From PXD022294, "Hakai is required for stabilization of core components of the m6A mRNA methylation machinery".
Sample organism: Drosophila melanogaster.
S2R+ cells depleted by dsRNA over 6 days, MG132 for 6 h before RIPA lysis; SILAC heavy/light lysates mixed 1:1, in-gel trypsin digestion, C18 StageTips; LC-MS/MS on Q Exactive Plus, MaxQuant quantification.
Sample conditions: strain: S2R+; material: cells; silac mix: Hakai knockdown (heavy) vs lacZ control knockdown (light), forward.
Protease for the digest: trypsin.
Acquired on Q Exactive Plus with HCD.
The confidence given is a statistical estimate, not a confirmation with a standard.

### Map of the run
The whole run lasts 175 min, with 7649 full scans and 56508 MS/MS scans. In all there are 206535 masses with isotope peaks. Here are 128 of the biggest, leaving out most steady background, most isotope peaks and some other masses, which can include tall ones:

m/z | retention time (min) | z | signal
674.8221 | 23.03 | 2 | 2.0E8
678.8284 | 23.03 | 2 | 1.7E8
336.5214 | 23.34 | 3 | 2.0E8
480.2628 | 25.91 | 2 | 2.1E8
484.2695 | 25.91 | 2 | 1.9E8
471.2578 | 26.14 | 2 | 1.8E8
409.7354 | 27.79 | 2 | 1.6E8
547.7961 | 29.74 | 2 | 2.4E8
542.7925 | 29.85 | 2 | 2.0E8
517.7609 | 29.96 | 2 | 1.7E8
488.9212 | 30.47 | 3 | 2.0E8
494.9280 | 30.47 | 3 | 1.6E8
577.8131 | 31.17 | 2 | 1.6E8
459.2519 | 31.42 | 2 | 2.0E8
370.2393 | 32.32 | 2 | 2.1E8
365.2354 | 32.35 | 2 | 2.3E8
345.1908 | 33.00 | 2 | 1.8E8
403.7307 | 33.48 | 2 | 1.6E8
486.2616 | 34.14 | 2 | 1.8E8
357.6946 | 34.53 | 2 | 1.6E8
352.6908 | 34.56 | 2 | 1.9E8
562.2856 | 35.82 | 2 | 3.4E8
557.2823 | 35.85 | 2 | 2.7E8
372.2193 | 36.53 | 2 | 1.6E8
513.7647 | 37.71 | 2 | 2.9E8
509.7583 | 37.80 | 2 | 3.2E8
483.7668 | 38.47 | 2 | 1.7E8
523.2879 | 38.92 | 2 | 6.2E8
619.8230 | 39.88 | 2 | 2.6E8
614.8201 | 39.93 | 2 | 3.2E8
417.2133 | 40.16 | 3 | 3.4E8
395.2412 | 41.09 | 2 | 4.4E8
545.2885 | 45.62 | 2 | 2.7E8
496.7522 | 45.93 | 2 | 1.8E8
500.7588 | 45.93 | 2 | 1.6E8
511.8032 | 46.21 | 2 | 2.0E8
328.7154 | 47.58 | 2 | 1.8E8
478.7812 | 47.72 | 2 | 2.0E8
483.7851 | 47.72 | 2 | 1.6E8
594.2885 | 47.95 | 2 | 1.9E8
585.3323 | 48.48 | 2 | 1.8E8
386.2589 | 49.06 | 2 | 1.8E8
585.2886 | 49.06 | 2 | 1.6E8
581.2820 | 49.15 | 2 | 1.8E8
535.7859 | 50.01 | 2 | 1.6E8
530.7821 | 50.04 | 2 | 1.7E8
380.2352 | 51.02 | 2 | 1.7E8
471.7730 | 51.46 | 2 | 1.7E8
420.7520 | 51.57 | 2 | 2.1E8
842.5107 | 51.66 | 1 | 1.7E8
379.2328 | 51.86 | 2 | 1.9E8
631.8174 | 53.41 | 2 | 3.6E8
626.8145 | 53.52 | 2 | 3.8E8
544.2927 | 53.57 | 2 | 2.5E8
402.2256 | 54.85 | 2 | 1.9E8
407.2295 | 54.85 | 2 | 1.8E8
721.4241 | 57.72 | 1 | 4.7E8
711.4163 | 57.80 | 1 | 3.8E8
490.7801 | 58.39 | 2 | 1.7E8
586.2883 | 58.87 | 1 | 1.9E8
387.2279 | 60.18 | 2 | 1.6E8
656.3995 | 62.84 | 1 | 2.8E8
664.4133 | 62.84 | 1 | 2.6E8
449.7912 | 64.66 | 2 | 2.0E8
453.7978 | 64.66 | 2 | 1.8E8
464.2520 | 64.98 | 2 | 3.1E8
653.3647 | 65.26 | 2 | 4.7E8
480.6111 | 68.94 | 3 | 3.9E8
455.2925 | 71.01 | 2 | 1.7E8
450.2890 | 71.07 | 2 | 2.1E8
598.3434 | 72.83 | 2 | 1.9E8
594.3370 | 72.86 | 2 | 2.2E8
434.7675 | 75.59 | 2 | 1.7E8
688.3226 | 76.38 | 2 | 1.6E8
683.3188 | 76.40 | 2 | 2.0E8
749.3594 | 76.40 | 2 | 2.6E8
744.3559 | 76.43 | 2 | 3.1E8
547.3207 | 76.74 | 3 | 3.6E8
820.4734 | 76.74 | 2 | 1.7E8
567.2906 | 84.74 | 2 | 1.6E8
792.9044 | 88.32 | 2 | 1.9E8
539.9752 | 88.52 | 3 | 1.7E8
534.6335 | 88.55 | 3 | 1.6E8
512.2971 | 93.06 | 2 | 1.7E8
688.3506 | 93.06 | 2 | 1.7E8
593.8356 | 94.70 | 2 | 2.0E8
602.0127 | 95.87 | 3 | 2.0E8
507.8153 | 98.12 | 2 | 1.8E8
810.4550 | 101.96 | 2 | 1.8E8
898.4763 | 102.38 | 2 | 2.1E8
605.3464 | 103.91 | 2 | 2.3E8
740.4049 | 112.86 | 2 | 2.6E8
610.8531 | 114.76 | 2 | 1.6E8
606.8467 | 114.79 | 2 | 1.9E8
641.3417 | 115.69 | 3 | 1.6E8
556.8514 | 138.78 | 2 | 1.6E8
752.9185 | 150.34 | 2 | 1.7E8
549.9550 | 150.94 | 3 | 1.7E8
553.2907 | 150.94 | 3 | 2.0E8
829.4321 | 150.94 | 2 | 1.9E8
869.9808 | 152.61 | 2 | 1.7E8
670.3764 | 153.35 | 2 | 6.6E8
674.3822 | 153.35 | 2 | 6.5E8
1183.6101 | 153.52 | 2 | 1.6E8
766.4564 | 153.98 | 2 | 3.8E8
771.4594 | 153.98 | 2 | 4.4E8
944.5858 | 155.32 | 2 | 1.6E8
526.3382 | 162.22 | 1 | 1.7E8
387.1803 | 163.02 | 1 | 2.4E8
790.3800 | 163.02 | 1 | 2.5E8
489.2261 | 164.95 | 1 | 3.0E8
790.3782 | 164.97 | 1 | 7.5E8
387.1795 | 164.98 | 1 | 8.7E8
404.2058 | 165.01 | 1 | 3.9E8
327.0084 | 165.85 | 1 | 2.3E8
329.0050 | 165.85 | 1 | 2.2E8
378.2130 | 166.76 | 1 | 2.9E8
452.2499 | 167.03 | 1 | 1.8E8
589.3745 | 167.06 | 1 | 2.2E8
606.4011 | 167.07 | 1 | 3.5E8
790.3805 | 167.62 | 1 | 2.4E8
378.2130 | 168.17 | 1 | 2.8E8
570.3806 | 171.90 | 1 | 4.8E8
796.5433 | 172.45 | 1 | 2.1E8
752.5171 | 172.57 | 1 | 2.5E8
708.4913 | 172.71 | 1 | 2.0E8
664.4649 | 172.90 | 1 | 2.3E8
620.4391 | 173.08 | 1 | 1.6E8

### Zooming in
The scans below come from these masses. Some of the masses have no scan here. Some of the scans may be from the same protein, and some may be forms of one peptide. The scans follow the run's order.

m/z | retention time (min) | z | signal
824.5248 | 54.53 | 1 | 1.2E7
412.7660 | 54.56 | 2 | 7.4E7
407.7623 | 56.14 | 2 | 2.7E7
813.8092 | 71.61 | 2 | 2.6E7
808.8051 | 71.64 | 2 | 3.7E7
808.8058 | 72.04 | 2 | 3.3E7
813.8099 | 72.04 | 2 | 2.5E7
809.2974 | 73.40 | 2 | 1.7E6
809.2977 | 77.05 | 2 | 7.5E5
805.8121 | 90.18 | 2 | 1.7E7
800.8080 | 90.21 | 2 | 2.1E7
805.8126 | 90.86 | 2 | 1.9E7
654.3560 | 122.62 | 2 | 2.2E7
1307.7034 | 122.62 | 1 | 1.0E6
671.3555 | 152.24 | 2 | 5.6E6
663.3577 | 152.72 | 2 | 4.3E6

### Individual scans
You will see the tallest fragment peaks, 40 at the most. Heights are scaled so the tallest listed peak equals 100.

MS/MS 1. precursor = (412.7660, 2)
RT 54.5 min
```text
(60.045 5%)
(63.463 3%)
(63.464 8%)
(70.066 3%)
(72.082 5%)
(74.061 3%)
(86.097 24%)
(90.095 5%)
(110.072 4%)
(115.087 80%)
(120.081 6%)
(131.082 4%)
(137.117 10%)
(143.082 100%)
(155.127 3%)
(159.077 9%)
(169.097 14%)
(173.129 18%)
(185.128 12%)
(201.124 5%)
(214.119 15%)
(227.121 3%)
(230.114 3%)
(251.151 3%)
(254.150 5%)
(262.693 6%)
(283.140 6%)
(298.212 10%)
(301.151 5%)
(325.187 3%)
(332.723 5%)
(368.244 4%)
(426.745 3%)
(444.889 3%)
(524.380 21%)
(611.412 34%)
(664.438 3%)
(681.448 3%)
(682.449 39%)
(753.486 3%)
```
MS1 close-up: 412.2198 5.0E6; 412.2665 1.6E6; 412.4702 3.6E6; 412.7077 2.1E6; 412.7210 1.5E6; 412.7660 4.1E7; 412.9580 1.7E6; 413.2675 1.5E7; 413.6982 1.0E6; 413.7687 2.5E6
Fragment matches:
185.128: y1 +R(+10.01)
298.212: y2 +L
524.380: y4 +II
262.693: y4²⁺
611.412: y5 +S
682.449: y6 +A
753.486: y7 +A
143.082: b2 +AA
214.119: b3 +A
301.151: b4 +S
664.438: y6-H2O
332.723: y6-H2O²⁺
368.244: y7-H2O²⁺
283.140: b4-H2O
115.087: a2
131.082: int. AS-CO
159.077: int. AS
173.129: int. SI-CO
201.124: int. SI
230.114: int. AAS
60.045: imm S
86.097: imm L/I
Candidate: AAASIILR(+10.01)
Estimated probability: 99%

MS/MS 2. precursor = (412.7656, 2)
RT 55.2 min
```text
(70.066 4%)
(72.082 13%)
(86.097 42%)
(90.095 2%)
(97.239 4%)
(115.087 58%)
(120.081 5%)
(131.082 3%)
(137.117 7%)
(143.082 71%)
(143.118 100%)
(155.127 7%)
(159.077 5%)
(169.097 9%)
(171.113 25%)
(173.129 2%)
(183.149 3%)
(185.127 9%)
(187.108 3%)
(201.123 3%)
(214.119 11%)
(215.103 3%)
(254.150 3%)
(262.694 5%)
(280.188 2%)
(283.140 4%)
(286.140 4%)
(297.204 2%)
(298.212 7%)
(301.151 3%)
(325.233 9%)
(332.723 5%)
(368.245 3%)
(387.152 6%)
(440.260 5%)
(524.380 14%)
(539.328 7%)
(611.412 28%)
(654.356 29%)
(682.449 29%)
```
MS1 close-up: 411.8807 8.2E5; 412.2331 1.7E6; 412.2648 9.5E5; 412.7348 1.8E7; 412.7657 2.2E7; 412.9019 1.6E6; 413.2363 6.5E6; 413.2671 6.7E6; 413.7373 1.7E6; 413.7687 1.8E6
Same precursor as scan 1. Shared peaks include scan 1's b3, b4, y1, y2, y4, y4²⁺, y5 and y6.
Fragment matches:
185.127: y1 +R(+10.01)
298.212: y2 +L
524.380: y4 +II
262.694: y4²⁺
611.412: y5 +S
682.449: y6 +A
143.082: b2 +AA
214.119: b3 +A
301.151: b4 +S
297.204: y5-H2O²⁺
332.723: y6-H2O²⁺
368.245: y7-H2O²⁺
283.140: b4-H2O
115.087: a2
131.082: int. AS-CO
159.077: int. AS
173.129: int. SI-CO
201.123: int. SI
86.097: imm L/I
Candidate: AAASIILR(+10.01)
Estimated probability: 98%

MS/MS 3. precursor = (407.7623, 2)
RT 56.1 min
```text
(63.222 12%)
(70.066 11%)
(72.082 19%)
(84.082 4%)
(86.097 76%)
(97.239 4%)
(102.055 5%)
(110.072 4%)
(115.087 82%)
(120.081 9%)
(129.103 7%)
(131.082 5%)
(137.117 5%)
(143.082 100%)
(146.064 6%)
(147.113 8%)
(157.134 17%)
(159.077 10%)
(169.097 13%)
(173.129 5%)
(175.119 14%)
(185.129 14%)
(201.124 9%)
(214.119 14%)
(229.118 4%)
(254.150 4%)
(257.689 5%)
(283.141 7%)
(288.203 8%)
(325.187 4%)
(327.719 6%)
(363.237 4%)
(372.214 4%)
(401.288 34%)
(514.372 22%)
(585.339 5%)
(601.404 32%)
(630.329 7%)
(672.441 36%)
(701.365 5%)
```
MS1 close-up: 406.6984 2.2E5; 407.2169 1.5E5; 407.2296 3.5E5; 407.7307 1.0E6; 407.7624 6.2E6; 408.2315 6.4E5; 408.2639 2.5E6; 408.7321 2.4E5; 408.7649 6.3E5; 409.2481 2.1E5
Relative to scan 2, the neutral mass is about 10.01 Da lighter. The peaks in common include scan 2's b2 and b3. Shifted by that mass, divided by the ion's charge: scan 2's y1 to 175.119, y2 to 288.203, y4 to 514.372, y4²⁺ to 257.689, y5 to 601.404.
Fragment matches:
175.119: y1 +R
288.203: y2 +L
401.288: y3 +I
514.372: y4 +I
257.689: y4²⁺
601.404: y5 +S
672.441: y6 +A
143.082: b2 +AA
214.119: b3 +A
327.719: y6-H2O²⁺
363.237: y7-H2O²⁺
283.141: b4-H2O
115.087: a2
131.082: int. AS-CO
159.077: int. AS
173.129: int. SI-CO
201.124: int. SI
86.097: imm L/I
Candidate: AAASIILR
Estimated probability: 99%

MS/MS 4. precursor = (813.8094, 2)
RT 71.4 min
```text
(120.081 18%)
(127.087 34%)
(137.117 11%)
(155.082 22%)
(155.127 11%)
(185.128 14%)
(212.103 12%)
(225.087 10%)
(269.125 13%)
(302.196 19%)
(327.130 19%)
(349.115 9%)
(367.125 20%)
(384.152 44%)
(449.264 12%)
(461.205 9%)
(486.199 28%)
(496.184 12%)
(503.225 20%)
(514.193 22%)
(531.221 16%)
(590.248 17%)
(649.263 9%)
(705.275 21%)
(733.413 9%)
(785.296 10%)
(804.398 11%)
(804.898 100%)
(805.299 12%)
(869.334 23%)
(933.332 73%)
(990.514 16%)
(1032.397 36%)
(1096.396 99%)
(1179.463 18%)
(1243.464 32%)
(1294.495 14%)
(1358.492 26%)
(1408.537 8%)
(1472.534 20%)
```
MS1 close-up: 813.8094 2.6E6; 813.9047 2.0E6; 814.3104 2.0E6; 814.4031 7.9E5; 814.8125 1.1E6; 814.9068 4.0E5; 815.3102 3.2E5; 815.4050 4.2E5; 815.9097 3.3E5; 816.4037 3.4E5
Fragment matches:
185.128: y1 +R(+10.01)
461.205: y3 +M(+15.99)E
590.248: y4 +E
705.275: y5 +D
933.332: y6 +C(+125.05)
1096.396: y7 +Y
1243.464: y8 +F
1358.492: y9 +D
1472.534: y10 +N
785.296: y11²⁺ +P
155.082: b2 +GP
269.125: b3 +N
384.152: b4 +D
531.221: b5 +F
869.334: y6-CH4SO
1032.397: y7-CH4SO
1179.463: y8-CH4SO
1294.495: y9-CH4SO
1408.537: y10-CH4SO
367.125: b4-NH3
514.193: b5-NH3
127.087: a2
503.225: a5
805.299: precursor-NH3²⁺
212.103: int. PN
327.130: int. PND
120.081: imm F
Candidate: GPNDFYC(+125.05)DEM(+15.99)ER(+10.01)
Estimated probability: 99%

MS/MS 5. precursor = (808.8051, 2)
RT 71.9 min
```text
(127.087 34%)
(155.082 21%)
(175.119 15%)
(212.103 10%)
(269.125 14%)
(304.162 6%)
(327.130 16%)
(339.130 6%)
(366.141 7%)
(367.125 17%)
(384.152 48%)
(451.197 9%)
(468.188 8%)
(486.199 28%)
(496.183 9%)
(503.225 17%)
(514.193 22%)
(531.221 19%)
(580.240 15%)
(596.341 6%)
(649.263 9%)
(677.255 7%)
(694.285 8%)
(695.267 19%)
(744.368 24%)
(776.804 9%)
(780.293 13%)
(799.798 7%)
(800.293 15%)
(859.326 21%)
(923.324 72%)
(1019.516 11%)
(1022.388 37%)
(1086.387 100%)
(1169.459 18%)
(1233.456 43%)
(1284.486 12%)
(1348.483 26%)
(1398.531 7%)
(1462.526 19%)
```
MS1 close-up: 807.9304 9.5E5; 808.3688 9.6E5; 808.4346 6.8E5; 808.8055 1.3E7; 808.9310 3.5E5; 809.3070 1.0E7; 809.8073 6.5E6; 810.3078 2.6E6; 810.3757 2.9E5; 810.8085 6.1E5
Relative to scan 4, the neutral mass is about 10.01 Da lighter. Shared peaks include that scan's b2, b3, b4 and b5. Moved by the same mass: scan 4's y1 to 175.119, y3 to 451.197, y4 to 580.240, y5 to 695.267, y6 to 923.324.
Fragment matches:
175.119: y1 +R
304.162: y2 +E
451.197: y3 +M(+15.99)
580.240: y4 +E
695.267: y5 +D
923.324: y6 +C(+125.05)
1086.387: y7 +Y
1233.456: y8 +F
1348.483: y9 +D
1462.526: y10 +N
780.293: y11²⁺ +P
155.082: b2 +GP
269.125: b3 +N
384.152: b4 +D
531.221: b5 +F
694.285: b6 +Y
859.326: y6-CH4SO
1022.388: y7-CH4SO
1169.459: y8-CH4SO
1284.486: y9-CH4SO
1398.531: y10-CH4SO
366.141: b4-H2O
367.125: b4-NH3
514.193: b5-NH3
677.255: b6-NH3
127.087: a2
503.225: a5
776.804: precursor-CH4SO²⁺
799.798: precursor-H2O²⁺
800.293: precursor-NH3²⁺
212.103: int. PN
327.130: int. PND
Candidate: GPNDFYC(+125.05)DEM(+15.99)ER
Estimated probability: 99%

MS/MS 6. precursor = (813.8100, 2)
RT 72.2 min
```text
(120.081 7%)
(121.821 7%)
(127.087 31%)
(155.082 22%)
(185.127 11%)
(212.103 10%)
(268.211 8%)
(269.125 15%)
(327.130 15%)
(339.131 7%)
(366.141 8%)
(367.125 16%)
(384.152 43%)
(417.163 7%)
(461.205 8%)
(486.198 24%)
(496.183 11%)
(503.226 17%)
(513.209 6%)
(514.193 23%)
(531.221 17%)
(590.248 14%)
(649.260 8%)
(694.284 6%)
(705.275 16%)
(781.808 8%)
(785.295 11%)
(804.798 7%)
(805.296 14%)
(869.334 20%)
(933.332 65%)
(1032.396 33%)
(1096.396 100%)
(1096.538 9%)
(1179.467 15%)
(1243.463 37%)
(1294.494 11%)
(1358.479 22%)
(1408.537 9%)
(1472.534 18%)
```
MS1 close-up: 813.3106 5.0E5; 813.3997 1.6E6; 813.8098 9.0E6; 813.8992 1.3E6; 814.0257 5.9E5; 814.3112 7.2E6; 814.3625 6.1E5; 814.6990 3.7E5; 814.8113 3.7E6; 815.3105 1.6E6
The same precursor as scan 4. Recurring here: scan 4's y4, y5, y6, y7, y8, y9, y10 and y11²⁺.
Fragment matches:
185.127: y1 +R(+10.01)
461.205: y3 +M(+15.99)E
590.248: y4 +E
705.275: y5 +D
933.332: y6 +C(+125.05)
1096.396: y7 +Y
1243.463: y8 +F
1358.479: y9 +D
1472.534: y10 +N
785.295: y11²⁺ +P
155.082: b2 +GP
269.125: b3 +N
384.152: b4 +D
531.221: b5 +F
694.284: b6 +Y
869.334: y6-CH4SO
1032.396: y7-CH4SO
1179.467: y8-CH4SO
1294.494: y9-CH4SO
1408.537: y10-CH4SO
366.141: b4-H2O
367.125: b4-NH3
513.209: b5-H2O
514.193: b5-NH3
127.087: a2
503.226: a5
781.808: precursor-CH4SO²⁺
804.798: precursor-H2O²⁺
805.296: precursor-NH3²⁺
212.103: int. PN
327.130: int. PND
120.081: imm F
Candidate: GPNDFYC(+125.05)DEM(+15.99)ER(+10.01)
Estimated probability: 99%

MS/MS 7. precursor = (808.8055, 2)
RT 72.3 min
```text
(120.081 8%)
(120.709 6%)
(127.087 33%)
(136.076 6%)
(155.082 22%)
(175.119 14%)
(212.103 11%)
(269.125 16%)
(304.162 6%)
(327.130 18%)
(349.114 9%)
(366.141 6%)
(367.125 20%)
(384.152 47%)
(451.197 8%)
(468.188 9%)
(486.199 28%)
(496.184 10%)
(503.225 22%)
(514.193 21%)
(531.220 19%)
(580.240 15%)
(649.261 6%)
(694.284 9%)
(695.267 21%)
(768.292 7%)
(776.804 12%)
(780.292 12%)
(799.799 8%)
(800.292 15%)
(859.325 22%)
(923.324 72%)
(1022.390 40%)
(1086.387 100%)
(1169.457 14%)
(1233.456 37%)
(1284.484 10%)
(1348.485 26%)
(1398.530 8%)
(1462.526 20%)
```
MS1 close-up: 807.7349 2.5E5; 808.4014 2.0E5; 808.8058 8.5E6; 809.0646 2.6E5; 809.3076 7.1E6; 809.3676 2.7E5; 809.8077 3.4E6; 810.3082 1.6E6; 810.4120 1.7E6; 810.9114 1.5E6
Same precursor as scan 5 and at about the same time. The peaks in common include that scan's y4, y5, y6, y7, y8, y9, y10 and y11²⁺.
Fragment matches:
175.119: y1 +R
304.162: y2 +E
451.197: y3 +M(+15.99)
580.240: y4 +E
695.267: y5 +D
923.324: y6 +C(+125.05)
1086.387: y7 +Y
1233.456: y8 +F
1348.485: y9 +D
1462.526: y10 +N
780.292: y11²⁺ +P
155.082: b2 +GP
269.125: b3 +N
384.152: b4 +D
531.220: b5 +F
694.284: b6 +Y
859.325: y6-CH4SO
1022.390: y7-CH4SO
1169.457: y8-CH4SO
1284.484: y9-CH4SO
1398.530: y10-CH4SO
366.141: b4-H2O
367.125: b4-NH3
514.193: b5-NH3
127.087: a2
503.225: a5
776.804: precursor-CH4SO²⁺
799.799: precursor-H2O²⁺
800.292: precursor-NH3²⁺
212.103: int. PN
327.130: int. PND
120.081: imm F
136.076: imm Y
Candidate: GPNDFYC(+125.05)DEM(+15.99)ER
Estimated probability: 99%

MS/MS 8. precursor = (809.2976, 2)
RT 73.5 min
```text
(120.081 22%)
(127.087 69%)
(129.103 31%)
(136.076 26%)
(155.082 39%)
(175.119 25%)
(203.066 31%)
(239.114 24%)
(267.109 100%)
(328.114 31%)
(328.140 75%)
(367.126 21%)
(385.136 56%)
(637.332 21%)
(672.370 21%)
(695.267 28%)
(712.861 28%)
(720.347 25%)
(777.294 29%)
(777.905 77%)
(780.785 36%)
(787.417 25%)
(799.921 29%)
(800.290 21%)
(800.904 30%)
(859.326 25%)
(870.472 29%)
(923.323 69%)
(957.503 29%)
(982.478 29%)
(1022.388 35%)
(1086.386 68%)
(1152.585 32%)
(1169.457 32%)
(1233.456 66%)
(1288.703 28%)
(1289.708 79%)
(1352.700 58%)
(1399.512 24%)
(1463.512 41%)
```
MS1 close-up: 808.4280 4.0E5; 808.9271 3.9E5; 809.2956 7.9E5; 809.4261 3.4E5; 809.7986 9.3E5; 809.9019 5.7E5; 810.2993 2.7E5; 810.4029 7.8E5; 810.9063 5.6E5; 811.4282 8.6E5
Relative to scan 7, this peptide measures about 0.98 Da heavier. Shared peaks include that scan's b2, y1, y7 and y8. Moved by the same mass, divided by the ion's charge: scan 7's b4 to 385.136, b6 to 695.267, y10 to 1463.512, y11²⁺ to 780.785.
Fragment matches:
175.119: y1 +R
1086.386: y7
1233.456: y8 +F
1463.512: y10 +N(+0.98)D
780.785: y11²⁺ +P
155.082: b2 +GP
385.136: b4 +N(+0.98)D
695.267: b6 +FY
923.323: b7 +C(+125.05)
859.326: y6-CH4SO
1022.388: y7-CH4SO
1169.457: y8-CH4SO
1399.512: y10-CH4SO
367.126: b4-H2O
127.087: a2
777.294: precursor-CH4SO²⁺
800.290: precursor-H2O²⁺
328.114: int. PN(+0.98)D
120.081: imm F
136.076: imm Y
Candidate: GPN(+0.98)DFYC(+125.05)DEM(+15.99)ER
Estimated probability: 98%

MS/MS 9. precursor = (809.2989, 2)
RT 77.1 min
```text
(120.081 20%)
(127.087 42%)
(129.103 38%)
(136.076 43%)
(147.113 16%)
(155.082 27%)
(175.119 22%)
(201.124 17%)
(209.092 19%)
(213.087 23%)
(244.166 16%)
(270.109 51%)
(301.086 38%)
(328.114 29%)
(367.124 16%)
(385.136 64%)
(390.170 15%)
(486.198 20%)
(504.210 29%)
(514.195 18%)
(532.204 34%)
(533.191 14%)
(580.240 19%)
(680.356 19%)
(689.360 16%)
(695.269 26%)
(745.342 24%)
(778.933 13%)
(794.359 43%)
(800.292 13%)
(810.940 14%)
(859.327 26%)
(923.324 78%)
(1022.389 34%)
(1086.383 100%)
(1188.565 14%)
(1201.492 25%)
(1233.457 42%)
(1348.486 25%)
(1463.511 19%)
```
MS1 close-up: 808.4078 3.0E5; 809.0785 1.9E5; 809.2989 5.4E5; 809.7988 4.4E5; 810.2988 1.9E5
The same precursor as scan 8, but 4 min later. The peaks in common include scan 8's b2, b4, b6, b7, y1, y7, y8 and y10.
Fragment matches:
175.119: y1 +R
580.240: y4 +EM(+15.99)E
1086.383: y7 +YC(+125.05)D
1233.457: y8 +F
1348.486: y9 +D
1463.511: y10 +N(+0.98)
155.082: b2 +GP
270.109: b3 +N(+0.98)
385.136: b4 +D
532.204: b5 +F
695.269: b6 +Y
923.324: b7 +C(+125.05)
859.327: y6-CH4SO
1022.389: y7-CH4SO
367.124: b4-H2O
514.195: b5-H2O
127.087: a2
504.210: a5
800.292: precursor-H2O²⁺
213.087: int. PN(+0.98)
328.114: int. PN(+0.98)D
120.081: imm F
136.076: imm Y
Candidate: GPN(+0.98)DFYC(+125.05)DEM(+15.99)ER
Estimated probability: 99%

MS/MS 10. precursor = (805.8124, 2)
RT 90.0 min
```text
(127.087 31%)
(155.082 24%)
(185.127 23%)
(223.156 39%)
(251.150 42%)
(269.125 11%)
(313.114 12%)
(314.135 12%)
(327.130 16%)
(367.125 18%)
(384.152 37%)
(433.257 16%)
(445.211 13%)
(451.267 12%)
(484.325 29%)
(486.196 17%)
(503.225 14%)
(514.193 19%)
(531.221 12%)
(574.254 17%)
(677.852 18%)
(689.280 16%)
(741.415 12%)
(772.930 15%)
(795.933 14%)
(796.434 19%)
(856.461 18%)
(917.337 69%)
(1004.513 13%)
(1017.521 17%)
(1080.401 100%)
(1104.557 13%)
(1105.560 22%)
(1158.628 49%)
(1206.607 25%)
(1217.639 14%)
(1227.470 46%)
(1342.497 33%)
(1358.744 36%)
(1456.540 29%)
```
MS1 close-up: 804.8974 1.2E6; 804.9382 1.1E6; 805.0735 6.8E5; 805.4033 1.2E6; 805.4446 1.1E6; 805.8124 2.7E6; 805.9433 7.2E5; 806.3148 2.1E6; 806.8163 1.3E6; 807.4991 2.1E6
Relative to scan 4, the neutral mass is about 15.99 Da lighter. Recurring here: that scan's b2, b3, b4, b5 and y1. Moved by the same mass: that scan's y3 to 445.211, y4 to 574.254, y5 to 689.280, y6 to 917.337, y7 to 1080.401.
Fragment matches:
185.127: y1 +R(+10.01)
445.211: y3 +ME
574.254: y4 +E
689.280: y5 +D
917.337: y6 +C(+125.05)
1080.401: y7 +Y
1227.470: y8 +F
1342.497: y9 +D
1456.540: y10 +N
155.082: b2 +GP
269.125: b3 +N
384.152: b4 +D
531.221: b5 +F
367.125: b4-NH3
514.193: b5-NH3
127.087: a2
503.225: a5
327.130: int. PND
Candidate: GPNDFYC(+125.05)DEMER(+10.01)
Estimated probability: 99%

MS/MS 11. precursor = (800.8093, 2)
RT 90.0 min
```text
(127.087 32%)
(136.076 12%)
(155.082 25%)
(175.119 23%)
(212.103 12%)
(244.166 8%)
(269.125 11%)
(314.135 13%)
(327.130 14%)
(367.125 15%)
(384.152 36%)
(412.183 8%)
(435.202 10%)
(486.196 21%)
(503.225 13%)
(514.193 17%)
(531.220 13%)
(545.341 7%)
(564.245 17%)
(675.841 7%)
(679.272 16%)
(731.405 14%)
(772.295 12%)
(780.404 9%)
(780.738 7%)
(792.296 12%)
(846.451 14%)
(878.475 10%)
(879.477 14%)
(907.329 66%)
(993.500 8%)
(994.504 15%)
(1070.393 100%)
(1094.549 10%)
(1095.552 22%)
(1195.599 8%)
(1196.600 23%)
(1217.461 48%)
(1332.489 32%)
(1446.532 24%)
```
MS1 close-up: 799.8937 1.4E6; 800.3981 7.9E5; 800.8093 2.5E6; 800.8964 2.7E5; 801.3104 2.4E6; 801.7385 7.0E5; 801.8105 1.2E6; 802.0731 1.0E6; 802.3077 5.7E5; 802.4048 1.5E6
Compared with scan 10, the neutral mass is about 10.01 Da lighter. Recurring here: that scan's b2, b3, b4 and b5. Moved by the same mass: scan 10's y1 to 175.119, y3 to 435.202, y4 to 564.245, y5 to 679.272, y6 to 907.329.
Fragment matches:
175.119: y1 +R
435.202: y3 +ME
564.245: y4 +E
679.272: y5 +D
907.329: y6 +C(+125.05)
1070.393: y7 +Y
1217.461: y8 +F
1332.489: y9 +D
1446.532: y10 +N
772.295: y11²⁺ +P
155.082: b2 +GP
269.125: b3 +N
384.152: b4 +D
531.220: b5 +F
367.125: b4-NH3
514.193: b5-NH3
127.087: a2
503.225: a5
792.296: precursor-NH3²⁺
212.103: int. PN
327.130: int. PND
136.076: imm Y
Candidate: GPNDFYC(+125.05)DEMER
Estimated probability: 99%

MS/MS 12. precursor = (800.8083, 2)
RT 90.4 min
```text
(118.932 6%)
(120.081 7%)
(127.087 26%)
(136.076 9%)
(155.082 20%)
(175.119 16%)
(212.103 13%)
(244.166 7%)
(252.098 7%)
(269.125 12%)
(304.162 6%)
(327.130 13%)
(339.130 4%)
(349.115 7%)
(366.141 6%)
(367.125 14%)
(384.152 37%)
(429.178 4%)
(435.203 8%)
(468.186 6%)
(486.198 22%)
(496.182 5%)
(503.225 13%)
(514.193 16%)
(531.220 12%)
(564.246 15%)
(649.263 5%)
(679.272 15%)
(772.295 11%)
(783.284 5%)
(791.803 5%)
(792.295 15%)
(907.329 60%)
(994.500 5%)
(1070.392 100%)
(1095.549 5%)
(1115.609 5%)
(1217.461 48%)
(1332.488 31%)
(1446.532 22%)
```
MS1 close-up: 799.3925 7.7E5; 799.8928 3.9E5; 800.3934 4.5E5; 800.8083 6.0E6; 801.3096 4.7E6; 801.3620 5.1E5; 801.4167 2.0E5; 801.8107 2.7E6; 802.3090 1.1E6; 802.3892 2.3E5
The same precursor as scan 11 and at about the same time. Shared peaks include scan 11's y4, y5, y6, y7, y8, y9, y10 and y11²⁺.
Fragment matches:
175.119: y1 +R
304.162: y2 +E
435.203: y3 +M
564.246: y4 +E
679.272: y5 +D
907.329: y6 +C(+125.05)
1070.392: y7 +Y
1217.461: y8 +F
1332.488: y9 +D
1446.532: y10 +N
772.295: y11²⁺ +P
155.082: b2 +GP
269.125: b3 +N
384.152: b4 +D
531.220: b5 +F
252.098: b3-NH3
366.141: b4-H2O
367.125: b4-NH3
514.193: b5-NH3
127.087: a2
503.225: a5
791.803: precursor-H2O²⁺
792.295: precursor-NH3²⁺
212.103: int. PN
327.130: int. PND
120.081: imm F
136.076: imm Y
Candidate: GPNDFYC(+125.05)DEMER
Estimated probability: 99%

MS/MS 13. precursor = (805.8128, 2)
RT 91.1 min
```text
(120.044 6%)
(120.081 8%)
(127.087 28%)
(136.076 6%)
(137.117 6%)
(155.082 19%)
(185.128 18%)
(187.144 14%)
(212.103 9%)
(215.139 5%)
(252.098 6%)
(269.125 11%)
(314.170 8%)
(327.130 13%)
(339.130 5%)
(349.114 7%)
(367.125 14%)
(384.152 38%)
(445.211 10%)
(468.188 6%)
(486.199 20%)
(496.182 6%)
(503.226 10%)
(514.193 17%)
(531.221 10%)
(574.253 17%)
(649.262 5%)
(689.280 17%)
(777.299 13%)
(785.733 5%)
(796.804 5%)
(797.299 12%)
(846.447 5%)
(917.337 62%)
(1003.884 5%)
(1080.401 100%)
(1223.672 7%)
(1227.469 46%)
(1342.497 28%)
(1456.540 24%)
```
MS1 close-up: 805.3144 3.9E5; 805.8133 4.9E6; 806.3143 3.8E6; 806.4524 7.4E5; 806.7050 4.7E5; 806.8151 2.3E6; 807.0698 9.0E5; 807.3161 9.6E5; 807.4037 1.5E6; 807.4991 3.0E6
The same precursor as scan 10. Recurring here: scan 10's y3, y4, y5, y6, y7, y8, y9 and y10.
Fragment matches:
185.128: y1 +R(+10.01)
314.170: y2 +E
445.211: y3 +M
574.253: y4 +E
689.280: y5 +D
917.337: y6 +C(+125.05)
1080.401: y7 +Y
1227.469: y8 +F
1342.497: y9 +D
1456.540: y10 +N
777.299: y11²⁺ +P
155.082: b2 +GP
269.125: b3 +N
384.152: b4 +D
531.221: b5 +F
252.098: b3-NH3
367.125: b4-NH3
514.193: b5-NH3
127.087: a2
503.226: a5
796.804: precursor-H2O²⁺
797.299: precursor-NH3²⁺
212.103: int. PN
327.130: int. PND
120.081: imm F
136.076: imm Y
Candidate: GPNDFYC(+125.05)DEMER(+10.01)
Estimated probability: 99%

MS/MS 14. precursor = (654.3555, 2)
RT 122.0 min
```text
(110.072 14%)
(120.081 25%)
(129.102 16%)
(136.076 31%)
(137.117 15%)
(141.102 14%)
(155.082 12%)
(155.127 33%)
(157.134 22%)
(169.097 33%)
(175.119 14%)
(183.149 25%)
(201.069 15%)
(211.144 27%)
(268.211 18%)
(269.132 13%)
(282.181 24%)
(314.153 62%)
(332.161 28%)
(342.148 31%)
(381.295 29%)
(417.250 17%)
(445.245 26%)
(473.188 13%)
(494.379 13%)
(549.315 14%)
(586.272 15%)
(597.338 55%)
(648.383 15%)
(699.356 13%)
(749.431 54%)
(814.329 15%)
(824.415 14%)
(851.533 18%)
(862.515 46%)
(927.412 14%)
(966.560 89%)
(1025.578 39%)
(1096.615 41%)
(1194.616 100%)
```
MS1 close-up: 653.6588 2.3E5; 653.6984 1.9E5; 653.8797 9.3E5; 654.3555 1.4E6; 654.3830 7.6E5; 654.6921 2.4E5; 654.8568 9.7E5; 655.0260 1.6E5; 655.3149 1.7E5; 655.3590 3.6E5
Fragment matches:
155.127: y1 +K(+8.01)
268.211: y2 +I
381.295: y3 +L
494.379: y4 +I
851.533: y7 +DEL
966.560: y8 +D
1194.616: y9 +C(+125.05)
342.148: b2 +IC(+125.05)
814.329: b6
927.412: b7 +I
137.117: y1-H2O
314.153: a2
473.188: int. DDEL
Candidate: IC(+125.05)DDELILIK(+8.01)
Estimated probability: 99%

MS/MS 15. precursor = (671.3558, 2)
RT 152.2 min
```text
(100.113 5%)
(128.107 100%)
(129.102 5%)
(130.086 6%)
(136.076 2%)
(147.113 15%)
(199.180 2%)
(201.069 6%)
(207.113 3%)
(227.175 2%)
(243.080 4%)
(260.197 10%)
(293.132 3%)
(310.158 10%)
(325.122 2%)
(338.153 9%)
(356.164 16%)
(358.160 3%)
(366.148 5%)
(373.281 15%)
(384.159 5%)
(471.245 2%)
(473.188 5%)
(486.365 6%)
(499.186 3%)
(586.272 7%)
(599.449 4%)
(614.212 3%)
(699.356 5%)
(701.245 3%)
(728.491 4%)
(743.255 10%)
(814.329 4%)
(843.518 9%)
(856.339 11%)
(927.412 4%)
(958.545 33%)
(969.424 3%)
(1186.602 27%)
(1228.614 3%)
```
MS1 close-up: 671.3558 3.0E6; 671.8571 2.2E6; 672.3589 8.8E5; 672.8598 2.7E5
Fragment matches:
147.113: y1 +K
260.197: y2 +I
373.281: y3 +L
486.365: y4 +I
599.449: y5 +L
728.491: y6 +E
843.518: y7 +D
958.545: y8 +D
1186.602: y9 +C(+125.05)
384.159: b2 +(+42.01)-IC(+125.05)
499.186: b3 +D
614.212: b4 +D
743.255: b5 +E
856.339: b6 +L
969.424: b7 +I
129.102: y1-H2O
130.086: y1-NH3
366.148: b2-H2O
128.107: a1
356.164: a2
199.180: int. LI-CO
227.175: int. LI
358.160: int. DEL
471.245: int. DELI
473.188: int. DDEL
Candidate: (+42.01)-IC(+125.05)DDELILIK
Estimated probability: 85%

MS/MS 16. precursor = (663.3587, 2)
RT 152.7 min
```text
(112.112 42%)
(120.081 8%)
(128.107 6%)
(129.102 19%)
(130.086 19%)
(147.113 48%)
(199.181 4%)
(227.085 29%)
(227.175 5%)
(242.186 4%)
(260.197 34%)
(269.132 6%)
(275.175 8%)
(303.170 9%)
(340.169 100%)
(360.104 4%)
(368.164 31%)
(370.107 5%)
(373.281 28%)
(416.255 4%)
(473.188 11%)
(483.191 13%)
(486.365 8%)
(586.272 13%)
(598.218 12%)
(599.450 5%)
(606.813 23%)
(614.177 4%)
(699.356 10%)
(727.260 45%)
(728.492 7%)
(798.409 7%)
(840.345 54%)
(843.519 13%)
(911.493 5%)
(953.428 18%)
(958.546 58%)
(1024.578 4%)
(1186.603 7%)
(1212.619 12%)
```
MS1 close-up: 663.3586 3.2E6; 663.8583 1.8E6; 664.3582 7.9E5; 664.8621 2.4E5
Compared with scan 15, this peptide measures about 15.99 Da lighter. Recurring here: that scan's y2, y3, y4, y5, y6, y7, y8 and y9. Moved by the same mass: that scan's b2 to 368.164, b3 to 483.191, b4 to 598.218, b5 to 727.260, b6 to 840.345.
Fragment matches:
147.113: y1 +K
260.197: y2 +I
373.281: y3 +L
486.365: y4 +I
599.450: y5 +L
728.492: y6 +E
843.519: y7 +D
958.546: y8 +D
1186.603: y9 +C(+125.05)
368.164: b2 +(+26.02)-IC(+125.05)
483.191: b3 +D
598.218: b4 +D
727.260: b5 +E
840.345: b6 +L
953.428: b7 +I
129.102: y1-H2O
130.086: y1-NH3
242.186: y2-H2O
112.112: a1
340.169: a2
199.181: int. LI-CO
227.175: int. LI
360.104: int. DDE
473.188: int. DDEL
Candidate: (+26.02)-IC(+125.05)DDELILIK
Estimated probability: 90%

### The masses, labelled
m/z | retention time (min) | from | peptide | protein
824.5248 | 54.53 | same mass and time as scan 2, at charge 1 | AAASIILR(+10.01) | CCT1
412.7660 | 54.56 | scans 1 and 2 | AAASIILR(+10.01) | CCT1
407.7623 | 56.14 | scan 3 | AAASIILR | CCT1
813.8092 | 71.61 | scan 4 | GPNDFYC(+125.05)DEM(+15.99)ER(+10.01) | CCT1
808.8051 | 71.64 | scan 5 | GPNDFYC(+125.05)DEM(+15.99)ER | CCT1
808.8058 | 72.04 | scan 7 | GPNDFYC(+125.05)DEM(+15.99)ER | CCT1
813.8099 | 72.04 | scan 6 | GPNDFYC(+125.05)DEM(+15.99)ER(+10.01) | CCT1
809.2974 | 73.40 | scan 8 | GPN(+0.98)DFYC(+125.05)DEM(+15.99)ER | CCT1
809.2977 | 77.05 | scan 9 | GPN(+0.98)DFYC(+125.05)DEM(+15.99)ER | CCT1
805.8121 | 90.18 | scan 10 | GPNDFYC(+125.05)DEMER(+10.01) | CCT1
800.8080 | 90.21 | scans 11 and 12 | GPNDFYC(+125.05)DEMER | CCT1
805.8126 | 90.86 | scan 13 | GPNDFYC(+125.05)DEMER(+10.01) | CCT1
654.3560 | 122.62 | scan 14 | IC(+125.05)DDELILIK(+8.01) | CCT1
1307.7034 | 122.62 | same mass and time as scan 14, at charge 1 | IC(+125.05)DDELILIK(+8.01) | CCT1
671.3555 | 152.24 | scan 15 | (+42.01)-IC(+125.05)DDELILIK | CCT1
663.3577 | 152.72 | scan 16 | (+26.02)-IC(+125.05)DDELILIK | CCT1

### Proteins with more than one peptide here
- Scans 1, 2, 3, 4, 5, 6, 7, 8, 9, 10, 11, 12, 13, 14, 15 and 16: 3 peptides of T-complex protein 1 subunit alpha (CCT1, P12613). These scans cover residues 359-368 and 374-393 of its 557 residues.